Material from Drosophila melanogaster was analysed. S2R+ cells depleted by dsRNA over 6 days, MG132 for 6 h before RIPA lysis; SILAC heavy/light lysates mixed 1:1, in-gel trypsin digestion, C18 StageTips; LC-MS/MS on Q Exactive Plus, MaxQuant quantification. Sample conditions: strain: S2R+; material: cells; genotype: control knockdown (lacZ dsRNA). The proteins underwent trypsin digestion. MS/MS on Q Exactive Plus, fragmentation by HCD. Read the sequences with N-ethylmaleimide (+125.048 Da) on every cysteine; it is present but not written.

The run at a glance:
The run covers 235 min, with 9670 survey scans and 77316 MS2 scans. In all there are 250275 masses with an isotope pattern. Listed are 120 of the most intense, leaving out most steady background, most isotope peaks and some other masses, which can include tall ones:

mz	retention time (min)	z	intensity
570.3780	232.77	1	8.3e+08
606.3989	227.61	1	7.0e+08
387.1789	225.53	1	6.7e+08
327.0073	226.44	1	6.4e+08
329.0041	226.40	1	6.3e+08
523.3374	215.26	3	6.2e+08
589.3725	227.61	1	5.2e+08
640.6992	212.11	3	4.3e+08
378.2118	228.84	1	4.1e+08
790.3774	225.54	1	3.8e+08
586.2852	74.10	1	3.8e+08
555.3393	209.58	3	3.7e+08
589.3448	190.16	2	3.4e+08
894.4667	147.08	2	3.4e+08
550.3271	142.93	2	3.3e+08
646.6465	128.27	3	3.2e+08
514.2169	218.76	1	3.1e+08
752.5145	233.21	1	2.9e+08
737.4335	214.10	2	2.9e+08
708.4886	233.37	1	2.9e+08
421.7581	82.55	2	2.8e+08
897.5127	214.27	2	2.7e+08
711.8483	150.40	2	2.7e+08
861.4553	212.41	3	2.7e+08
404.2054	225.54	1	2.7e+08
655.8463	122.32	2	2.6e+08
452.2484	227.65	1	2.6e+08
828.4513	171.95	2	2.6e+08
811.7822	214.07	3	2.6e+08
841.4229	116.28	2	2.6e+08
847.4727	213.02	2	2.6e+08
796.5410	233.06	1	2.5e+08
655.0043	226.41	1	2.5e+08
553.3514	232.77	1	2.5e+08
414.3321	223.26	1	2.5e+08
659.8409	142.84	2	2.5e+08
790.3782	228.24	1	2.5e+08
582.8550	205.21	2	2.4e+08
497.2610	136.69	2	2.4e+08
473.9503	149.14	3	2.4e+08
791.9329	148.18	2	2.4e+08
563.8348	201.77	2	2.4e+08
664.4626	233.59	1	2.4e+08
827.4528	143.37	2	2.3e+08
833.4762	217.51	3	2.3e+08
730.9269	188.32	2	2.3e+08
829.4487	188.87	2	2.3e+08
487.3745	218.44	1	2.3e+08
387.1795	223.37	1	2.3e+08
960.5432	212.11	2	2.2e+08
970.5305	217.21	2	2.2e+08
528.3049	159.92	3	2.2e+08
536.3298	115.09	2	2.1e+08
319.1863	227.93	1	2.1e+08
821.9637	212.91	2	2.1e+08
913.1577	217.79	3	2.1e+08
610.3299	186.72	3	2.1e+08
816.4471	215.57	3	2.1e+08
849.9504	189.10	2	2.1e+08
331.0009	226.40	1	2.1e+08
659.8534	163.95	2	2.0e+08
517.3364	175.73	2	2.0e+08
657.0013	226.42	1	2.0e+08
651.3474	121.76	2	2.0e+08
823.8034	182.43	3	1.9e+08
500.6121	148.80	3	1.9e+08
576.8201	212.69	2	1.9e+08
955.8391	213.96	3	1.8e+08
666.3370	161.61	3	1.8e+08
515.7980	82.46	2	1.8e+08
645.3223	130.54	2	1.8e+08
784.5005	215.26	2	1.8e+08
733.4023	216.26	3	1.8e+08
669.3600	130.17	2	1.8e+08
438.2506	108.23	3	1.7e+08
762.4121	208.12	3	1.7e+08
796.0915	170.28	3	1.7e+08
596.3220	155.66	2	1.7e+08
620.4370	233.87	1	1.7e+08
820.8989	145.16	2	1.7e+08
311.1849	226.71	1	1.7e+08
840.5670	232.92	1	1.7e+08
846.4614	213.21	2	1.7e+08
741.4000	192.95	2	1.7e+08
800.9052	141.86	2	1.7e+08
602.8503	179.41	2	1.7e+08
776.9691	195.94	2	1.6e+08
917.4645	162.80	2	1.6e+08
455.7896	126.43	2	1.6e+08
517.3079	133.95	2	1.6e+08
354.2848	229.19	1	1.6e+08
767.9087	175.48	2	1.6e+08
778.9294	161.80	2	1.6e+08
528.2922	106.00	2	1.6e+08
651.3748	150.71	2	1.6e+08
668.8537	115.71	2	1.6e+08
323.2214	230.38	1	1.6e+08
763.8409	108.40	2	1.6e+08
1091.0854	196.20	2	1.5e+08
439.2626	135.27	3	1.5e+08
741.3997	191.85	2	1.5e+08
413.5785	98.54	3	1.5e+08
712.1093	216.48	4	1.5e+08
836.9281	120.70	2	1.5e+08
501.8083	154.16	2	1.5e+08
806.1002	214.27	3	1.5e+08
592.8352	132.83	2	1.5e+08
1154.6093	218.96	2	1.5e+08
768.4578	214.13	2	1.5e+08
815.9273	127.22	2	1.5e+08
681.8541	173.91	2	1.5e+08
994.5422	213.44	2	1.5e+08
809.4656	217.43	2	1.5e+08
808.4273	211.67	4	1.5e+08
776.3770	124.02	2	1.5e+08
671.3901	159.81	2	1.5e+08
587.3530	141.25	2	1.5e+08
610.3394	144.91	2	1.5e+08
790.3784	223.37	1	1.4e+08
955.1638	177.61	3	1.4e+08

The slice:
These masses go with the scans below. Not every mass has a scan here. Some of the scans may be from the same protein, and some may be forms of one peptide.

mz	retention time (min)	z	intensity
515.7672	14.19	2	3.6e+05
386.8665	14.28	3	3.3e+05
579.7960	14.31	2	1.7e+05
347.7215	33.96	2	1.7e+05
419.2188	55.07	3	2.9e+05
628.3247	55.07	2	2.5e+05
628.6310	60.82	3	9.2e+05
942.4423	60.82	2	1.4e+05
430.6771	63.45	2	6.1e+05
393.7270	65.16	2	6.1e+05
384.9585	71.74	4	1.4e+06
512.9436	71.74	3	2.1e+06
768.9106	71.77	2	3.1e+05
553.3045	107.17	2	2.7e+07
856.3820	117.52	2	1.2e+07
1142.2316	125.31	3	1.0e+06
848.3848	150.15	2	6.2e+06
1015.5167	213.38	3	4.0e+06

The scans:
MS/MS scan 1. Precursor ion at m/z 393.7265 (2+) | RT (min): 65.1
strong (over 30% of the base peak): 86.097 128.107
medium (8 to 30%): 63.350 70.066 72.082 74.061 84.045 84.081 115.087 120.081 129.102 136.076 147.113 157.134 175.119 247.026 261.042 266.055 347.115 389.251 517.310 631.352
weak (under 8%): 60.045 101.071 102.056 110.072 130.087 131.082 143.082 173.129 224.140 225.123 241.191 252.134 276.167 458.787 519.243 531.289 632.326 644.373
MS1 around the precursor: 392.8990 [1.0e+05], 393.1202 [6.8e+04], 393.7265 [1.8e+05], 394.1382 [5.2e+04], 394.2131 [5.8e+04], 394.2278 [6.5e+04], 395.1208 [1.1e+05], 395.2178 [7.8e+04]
Putative peptide: AALDQLR
How sure: 0.90
Source protein: Hepatocyte growth factor-regulated tyrosine kinase substrate (Hrs, Q960X8)
Peak labels:
175.119	y1
531.289	y4
644.373	y5
143.082	b2
115.087	a2
84.045	imm. Q-NH3
86.097	imm. L/I
101.071	imm. Q

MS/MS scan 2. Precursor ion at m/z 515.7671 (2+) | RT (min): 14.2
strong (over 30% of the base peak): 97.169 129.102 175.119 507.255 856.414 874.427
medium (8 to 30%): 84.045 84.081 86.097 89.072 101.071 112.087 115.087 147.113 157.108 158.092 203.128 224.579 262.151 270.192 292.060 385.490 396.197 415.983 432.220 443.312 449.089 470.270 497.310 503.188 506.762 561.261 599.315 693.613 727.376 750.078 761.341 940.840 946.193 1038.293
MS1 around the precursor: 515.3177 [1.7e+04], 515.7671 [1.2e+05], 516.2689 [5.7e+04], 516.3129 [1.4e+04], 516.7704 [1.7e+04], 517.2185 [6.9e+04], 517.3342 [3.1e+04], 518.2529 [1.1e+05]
Putative peptide: RIAEEQER
How sure: 0.99
Source protein: Hepatocyte growth factor-regulated tyrosine kinase substrate (Hrs, Q960X8)
Peak labels:
175.119	y1
432.220	y3
561.261	y4
761.341	y6
874.427	y7
270.192	b2
470.270	b4
599.315	b5
727.376	b6
856.414	b7
157.108	y1-H2O
158.092	y1-NH3
506.762	precursor-H2O++
507.255	precursor-NH3++
84.045	imm. E-H2O
86.097	imm. L/I
101.071	imm. Q
112.087	imm. R-NH3

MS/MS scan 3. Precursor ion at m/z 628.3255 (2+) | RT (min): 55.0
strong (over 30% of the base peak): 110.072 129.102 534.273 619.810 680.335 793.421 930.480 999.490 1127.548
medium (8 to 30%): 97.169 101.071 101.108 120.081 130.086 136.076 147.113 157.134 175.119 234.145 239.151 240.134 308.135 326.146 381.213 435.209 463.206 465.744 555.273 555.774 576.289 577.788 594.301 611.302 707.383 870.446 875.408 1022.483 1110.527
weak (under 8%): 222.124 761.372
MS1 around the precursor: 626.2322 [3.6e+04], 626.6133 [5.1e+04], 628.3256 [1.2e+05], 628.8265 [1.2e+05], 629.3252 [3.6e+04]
Putative peptide: KQEYLQYQR
How sure: 0.99
Source protein: Hepatocyte growth factor-regulated tyrosine kinase substrate (Hrs, Q960X8)
Peak labels:
175.119	y1
594.301	y4
707.383	y5
870.446	y6
999.490	y7
1127.548	y8
576.289	y4-H2O
1110.527	y8-NH3
555.273	y8-H2O++
239.151	b2-H2O
240.134	b2-NH3
101.108	a1
619.810	precursor-NH3++
101.071	imm. Q
136.076	imm. Y
555.774	y8-H2O++ iso1

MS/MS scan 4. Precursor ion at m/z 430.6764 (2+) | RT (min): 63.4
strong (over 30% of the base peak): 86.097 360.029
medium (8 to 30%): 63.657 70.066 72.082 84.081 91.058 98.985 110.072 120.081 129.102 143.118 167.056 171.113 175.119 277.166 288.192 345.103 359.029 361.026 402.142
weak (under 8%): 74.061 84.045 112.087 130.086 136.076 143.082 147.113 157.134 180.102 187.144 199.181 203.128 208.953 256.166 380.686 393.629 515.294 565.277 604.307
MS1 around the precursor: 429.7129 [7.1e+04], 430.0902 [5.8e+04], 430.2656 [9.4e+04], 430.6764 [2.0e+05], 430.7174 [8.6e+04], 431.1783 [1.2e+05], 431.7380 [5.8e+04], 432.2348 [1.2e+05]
Putative peptide: unidentified

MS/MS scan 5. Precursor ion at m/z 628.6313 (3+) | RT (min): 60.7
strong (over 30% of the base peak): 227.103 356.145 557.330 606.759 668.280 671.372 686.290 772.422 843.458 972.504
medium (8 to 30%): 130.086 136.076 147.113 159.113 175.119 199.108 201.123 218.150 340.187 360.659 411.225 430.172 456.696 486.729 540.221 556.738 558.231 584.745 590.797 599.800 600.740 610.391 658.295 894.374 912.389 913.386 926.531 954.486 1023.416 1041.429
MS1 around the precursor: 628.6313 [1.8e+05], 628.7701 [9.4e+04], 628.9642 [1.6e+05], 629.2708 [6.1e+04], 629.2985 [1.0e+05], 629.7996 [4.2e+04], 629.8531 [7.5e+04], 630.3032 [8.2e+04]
Putative peptide: EYHQQPEEATNPELAK
How sure: 0.99
Source protein: Hepatocyte growth factor-regulated tyrosine kinase substrate (Hrs, Q960X8)
Peak labels:
147.113	y1
218.150	y2
557.330	y5
671.372	y6
772.422	y7
843.458	y8
972.504	y9
599.800	y11++
430.172	b3
558.231	b4
686.290	b5
912.389	b7
456.696	b7++
1041.429	b8
556.738	b9++
130.086	y1-NH3
201.123	y2-NH3
954.486	y9-H2O
590.797	y11-H2O++
540.221	b4-H2O
668.280	b5-H2O
894.374	b7-H2O
1023.416	b8-H2O
658.295	a5
199.108	int. PE-CO
227.103	int. PE
340.187	int. PEL
356.145	int. PEE
411.225	int. PELA
136.076	imm. Y
913.386	b7 iso1

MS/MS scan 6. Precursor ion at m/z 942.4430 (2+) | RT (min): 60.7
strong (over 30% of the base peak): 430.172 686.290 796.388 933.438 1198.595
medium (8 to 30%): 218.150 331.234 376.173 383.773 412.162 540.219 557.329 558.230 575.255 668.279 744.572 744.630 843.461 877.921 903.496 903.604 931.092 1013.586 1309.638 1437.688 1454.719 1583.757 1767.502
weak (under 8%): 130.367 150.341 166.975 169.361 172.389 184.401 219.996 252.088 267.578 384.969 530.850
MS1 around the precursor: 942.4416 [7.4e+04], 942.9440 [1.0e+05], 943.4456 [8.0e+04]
Same neutral mass as scan 5, at another charge and at about the same time. The peaks in common include that scan's b3, b4, b5, y2, y5 and y8.
Putative peptide: EYHQQPEEATNPELAK
How sure: 0.99
Source protein: Hepatocyte growth factor-regulated tyrosine kinase substrate (Hrs, Q960X8)
Peak labels:
218.150	y2
331.234	y3
557.329	y5
843.461	y8
1198.595	y11
1454.719	y13
796.388	y14++
877.921	y15++
430.172	b3
558.230	b4
686.290	b5
1309.638	y12-NH3
1437.688	y13-NH3
412.162	b3-H2O
540.219	b4-H2O
668.279	b5-H2O
933.438	precursor-H2O++

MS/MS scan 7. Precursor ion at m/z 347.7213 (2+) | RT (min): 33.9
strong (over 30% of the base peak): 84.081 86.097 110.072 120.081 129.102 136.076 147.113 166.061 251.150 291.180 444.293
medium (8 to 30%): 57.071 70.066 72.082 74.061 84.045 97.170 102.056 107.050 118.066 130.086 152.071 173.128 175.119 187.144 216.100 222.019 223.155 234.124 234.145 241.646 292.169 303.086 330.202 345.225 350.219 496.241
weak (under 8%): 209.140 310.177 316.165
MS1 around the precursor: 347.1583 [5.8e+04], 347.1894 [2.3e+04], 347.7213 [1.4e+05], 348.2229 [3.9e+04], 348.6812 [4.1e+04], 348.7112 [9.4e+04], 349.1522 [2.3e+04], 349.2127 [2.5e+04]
Putative peptide: none found

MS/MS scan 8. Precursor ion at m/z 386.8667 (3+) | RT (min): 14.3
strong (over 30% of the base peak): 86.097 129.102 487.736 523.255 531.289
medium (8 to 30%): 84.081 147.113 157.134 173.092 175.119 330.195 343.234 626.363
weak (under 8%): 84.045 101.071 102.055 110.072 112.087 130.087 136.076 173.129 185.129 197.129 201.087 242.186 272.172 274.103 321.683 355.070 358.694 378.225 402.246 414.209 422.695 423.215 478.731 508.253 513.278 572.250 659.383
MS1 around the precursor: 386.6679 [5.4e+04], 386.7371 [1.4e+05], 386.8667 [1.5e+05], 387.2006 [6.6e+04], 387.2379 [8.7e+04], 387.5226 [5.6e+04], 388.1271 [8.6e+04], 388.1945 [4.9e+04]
Putative peptide: IAEEQERQR
How sure: 0.99
Source protein: Hepatocyte growth factor-regulated tyrosine kinase substrate (Hrs, Q960X8)
Peak labels:
175.119	y1
358.694	y5++
423.215	y6++
487.736	y7++
523.255	y8++
185.129	b2
414.209	y6-H2O++
478.731	y7-H2O++
157.134	a2
173.092	int. AE-CO
201.087	int. AE
84.045	imm. E-H2O
86.097	imm. L/I
101.071	imm. Q
102.055	imm. E
112.087	imm. R-NH3

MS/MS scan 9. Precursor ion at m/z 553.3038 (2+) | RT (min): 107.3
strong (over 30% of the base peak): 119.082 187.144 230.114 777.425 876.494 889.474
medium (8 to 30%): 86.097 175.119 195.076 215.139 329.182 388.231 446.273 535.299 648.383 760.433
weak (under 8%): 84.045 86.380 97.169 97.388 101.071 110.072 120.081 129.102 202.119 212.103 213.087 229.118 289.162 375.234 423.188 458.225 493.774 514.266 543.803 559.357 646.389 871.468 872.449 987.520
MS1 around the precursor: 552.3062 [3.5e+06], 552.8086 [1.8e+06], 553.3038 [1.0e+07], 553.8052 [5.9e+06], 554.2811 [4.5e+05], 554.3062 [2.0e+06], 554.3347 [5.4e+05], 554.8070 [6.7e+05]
Putative peptide: TQVEIFVNR
How sure: 0.99
Source protein: Hepatocyte growth factor-regulated tyrosine kinase substrate (Hrs, Q960X8)
Peak labels:
175.119	y1
289.162	y2
388.231	y3
535.299	y4
648.383	y5
777.425	y6
876.494	y7
230.114	b2
329.182	b3
458.225	b4
987.520	y8-NH3
493.774	y8-H2O++
212.103	b2-H2O
213.087	b2-NH3
202.119	a2
229.118	int. VE
84.045	imm. E-H2O
86.097	imm. L/I
101.071	imm. Q
120.081	imm. F
Further peaks fit a co-eluting peptide: TLENSIASIR, charge 2, m/z 552.31; its peaks: b2 215.139, y3 375.234, y4 446.273, y5 559.357, y6 646.389, y7 760.433, y8 889.474

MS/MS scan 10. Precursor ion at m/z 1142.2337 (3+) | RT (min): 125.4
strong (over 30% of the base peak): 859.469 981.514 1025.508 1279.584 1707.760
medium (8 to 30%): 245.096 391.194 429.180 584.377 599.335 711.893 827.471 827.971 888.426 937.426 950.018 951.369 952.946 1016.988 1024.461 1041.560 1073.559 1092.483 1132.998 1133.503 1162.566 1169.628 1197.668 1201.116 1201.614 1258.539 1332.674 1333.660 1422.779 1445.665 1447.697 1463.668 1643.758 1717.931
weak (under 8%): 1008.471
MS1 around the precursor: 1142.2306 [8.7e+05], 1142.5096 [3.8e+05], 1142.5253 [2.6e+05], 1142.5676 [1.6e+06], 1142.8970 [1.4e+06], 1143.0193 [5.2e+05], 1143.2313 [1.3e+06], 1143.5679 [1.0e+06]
Putative peptide: KISESSSMASPSAPSPM(diox)PPTPQPQQIM(ox)PLQVK
How sure: 0.35
Next best: none of these - 0.65
Source protein: Hepatocyte growth factor-regulated tyrosine kinase substrate (Hrs, Q960X8), if the peptide is right
Peak labels:
584.377	y5
1197.668	y10
599.335	y10++
1422.779	y12
711.893	y12++
1717.931	y15
859.469	y15++
1008.471	b10
1707.760	b17
827.471	y7-NH3

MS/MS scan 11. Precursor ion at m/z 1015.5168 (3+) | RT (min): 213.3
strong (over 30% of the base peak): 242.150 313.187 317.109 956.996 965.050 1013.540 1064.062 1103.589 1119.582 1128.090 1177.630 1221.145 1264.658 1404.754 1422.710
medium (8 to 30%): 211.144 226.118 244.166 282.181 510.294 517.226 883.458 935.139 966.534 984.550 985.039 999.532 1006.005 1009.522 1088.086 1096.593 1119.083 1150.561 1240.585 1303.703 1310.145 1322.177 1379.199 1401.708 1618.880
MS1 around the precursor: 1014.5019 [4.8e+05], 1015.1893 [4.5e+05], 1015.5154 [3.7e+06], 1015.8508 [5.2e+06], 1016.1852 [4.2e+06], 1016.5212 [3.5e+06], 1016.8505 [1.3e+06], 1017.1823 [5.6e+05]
Putative peptide: SISNDSSVQTLFM(ox)TLTSLHSQQLSYIK
How sure: 0.99
Source protein: Hepatocyte growth factor-regulated tyrosine kinase substrate (Hrs, Q960X8)
Peak labels:
510.294	y4
966.534	y8
1103.589	y9
1303.703	y11
1404.754	y12
1618.880	y14
883.458	y15++
956.996	y16++
1013.540	y17++
1064.062	y18++
1128.090	y19++
1177.630	y20++
1221.145	y21++
1264.658	y22++
1322.177	y23++
1379.199	y24++
1422.710	y25++
517.226	b5
1119.083	y19-H2O++
1119.582	y19-NH3++
1009.522	precursor-H2O+++
242.150	int. QL
317.109	int. SND

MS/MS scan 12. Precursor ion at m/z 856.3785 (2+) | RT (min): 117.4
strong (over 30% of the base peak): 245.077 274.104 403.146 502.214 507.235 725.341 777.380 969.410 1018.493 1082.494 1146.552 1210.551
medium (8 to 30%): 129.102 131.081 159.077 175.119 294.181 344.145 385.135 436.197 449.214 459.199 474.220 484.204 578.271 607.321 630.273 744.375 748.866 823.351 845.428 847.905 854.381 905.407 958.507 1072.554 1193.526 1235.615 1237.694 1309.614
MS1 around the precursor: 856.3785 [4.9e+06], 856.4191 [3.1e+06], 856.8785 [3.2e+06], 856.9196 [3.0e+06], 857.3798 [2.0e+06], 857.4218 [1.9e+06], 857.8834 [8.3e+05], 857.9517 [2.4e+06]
Putative peptide: SADEVQIDEFAANM(ox)R
How sure: 0.90
Source protein: Hepatocyte growth factor-regulated tyrosine kinase substrate (Hrs, Q960X8)
Peak labels:
175.119	y1
436.197	y3
507.235	y4
578.271	y5
725.341	y6
854.381	y7
969.410	y8
1082.494	y9
1210.551	y10
1309.614	y11
159.077	b2
274.104	b3
403.146	b4
502.214	b5
630.273	b6
905.407	y8-CH4SO
1018.493	y9-CH4SO
1146.552	y10-CH4SO
1193.526	y10-NH3
385.135	b4-H2O
484.204	b5-H2O
131.081	a2
474.220	a5
245.077	int. DE
344.145	int. DEV
Further peaks fit a co-eluting peptide: SAGGGFYNLTHQNAFK, charge 2, m/z 856.41; its peaks: y2 294.181, y5 607.321, y6 744.375, y7 845.428, y8 958.507, y9 1072.554, y10 1235.615

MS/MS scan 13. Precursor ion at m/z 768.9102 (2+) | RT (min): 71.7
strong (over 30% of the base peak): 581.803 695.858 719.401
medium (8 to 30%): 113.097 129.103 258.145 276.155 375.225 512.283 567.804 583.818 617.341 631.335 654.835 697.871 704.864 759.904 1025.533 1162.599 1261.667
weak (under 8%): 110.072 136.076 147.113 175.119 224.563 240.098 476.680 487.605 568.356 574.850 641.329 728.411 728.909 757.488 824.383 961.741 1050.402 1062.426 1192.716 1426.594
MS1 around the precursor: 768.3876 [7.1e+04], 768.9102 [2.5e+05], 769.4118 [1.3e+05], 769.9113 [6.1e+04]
Putative peptide: AALDQLRQEHVEK
How sure: 0.99
Source protein: Hepatocyte growth factor-regulated tyrosine kinase substrate (Hrs, Q960X8)
Peak labels:
147.113	y1
276.155	y2
375.225	y3
512.283	y4
641.329	y5
583.818	y9++
697.871	y11++
1025.533	b9
1162.599	b10
581.803	b10++
1261.667	b11
631.335	b11++
695.858	b12++
129.103	y1-H2O
258.145	y2-H2O
759.904	precursor-H2O++
110.072	imm. H

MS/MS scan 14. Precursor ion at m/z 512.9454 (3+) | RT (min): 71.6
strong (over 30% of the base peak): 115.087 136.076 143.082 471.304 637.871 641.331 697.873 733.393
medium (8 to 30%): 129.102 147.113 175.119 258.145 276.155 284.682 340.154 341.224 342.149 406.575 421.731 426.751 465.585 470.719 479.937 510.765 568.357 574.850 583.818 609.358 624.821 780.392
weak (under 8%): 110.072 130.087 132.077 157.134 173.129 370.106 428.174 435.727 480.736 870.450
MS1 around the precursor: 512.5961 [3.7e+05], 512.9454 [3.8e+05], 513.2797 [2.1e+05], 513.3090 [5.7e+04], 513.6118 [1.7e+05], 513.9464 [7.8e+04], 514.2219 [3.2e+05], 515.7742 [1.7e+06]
The same neutral mass as scan 13, at another charge and at about the same time. Recurring here: scan 13's y1, y2, y5, y9++ and y11++.
Putative peptide: AALDQLRQEHVEK
How sure: 0.90
Source protein: Hepatocyte growth factor-regulated tyrosine kinase substrate (Hrs, Q960X8)
Peak labels:
147.113	y1
276.155	y2
641.331	y5
583.818	y9++
697.873	y11++
465.585	y11+++
733.393	y12++
143.082	b2
129.102	y1-H2O
130.087	y1-NH3
258.145	y2-H2O
115.087	a2
110.072	imm. H

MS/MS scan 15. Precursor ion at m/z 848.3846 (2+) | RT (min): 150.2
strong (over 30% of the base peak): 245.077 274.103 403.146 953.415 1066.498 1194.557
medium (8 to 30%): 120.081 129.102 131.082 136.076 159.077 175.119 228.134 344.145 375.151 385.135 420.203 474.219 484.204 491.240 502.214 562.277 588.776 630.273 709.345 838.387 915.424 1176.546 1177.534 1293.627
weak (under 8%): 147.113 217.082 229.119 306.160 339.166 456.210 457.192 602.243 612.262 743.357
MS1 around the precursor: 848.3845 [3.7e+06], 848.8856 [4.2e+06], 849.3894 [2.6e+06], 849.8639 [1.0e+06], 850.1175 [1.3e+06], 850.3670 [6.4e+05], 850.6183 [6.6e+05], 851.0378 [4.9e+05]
Against scan 12, this peptide measures about 15.99 Da lighter. The peaks in common include scan 12's b2, b3, b4, b5, b6 and y1. Shifted by that mass: scan 12's y3 to 420.203, y4 to 491.240, y5 to 562.277, y6 to 709.345, y7 to 838.387.
Putative peptide: SADEVQIDEFAANMR
How sure: 0.99
Source protein: Hepatocyte growth factor-regulated tyrosine kinase substrate (Hrs, Q960X8)
Peak labels:
175.119	y1
306.160	y2
420.203	y3
491.240	y4
562.277	y5
709.345	y6
838.387	y7
953.415	y8
1066.498	y9
1194.557	y10
1293.627	y11
159.077	b2
274.103	b3
403.146	b4
502.214	b5
630.273	b6
743.357	b7
1176.546	y10-H2O
1177.534	y10-NH3
588.776	y10-H2O++
385.135	b4-H2O
484.204	b5-H2O
612.262	b6-H2O
131.082	a2
375.151	a4
474.219	a5
217.082	int. DE-CO
228.134	int. VQ
229.119	int. EV
245.077	int. DE
344.145	int. DEV
120.081	imm. F

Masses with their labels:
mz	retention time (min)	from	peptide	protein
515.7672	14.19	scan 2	RIAEEQER	Hrs
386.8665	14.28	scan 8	IAEEQERQR	Hrs
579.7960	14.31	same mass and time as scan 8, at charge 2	IAEEQERQR	Hrs
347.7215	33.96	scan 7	unknown	-
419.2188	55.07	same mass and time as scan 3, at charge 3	KQEYLQYQR	Hrs
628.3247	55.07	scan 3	KQEYLQYQR	Hrs
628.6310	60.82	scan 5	EYHQQPEEATNPELAK	Hrs
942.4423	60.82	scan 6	EYHQQPEEATNPELAK	Hrs
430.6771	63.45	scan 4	unknown	-
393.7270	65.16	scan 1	AALDQLR	Hrs
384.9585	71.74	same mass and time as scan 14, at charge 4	AALDQLRQEHVEK	Hrs
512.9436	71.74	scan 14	AALDQLRQEHVEK	Hrs
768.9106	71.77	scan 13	AALDQLRQEHVEK	Hrs
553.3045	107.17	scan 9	TQVEIFVNR	Hrs
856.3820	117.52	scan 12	SADEVQIDEFAANM(ox)R	Hrs
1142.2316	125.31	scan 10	KISESSSMASPSAPSPM(diox)PPTPQPQQIM(ox)PLQVK (only a guess)	Hrs, if the peptide is right
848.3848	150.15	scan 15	SADEVQIDEFAANMR	Hrs
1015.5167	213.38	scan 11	SISNDSSVQTLFM(ox)TLTSLHSQQLSYIK	Hrs

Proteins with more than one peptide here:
- Scans 1, 2, 3, 5, 6, 8, 9, 11, 12, 13, 14 and 15: 9 peptides of Hepatocyte growth factor-regulated tyrosine kinase substrate (Hrs, Q960X8). These scans cover residues 311-326, 369-392, 402-428, 452-464, 467-476 and 491-499 of its 760 residues. Scan 10 may belong here too.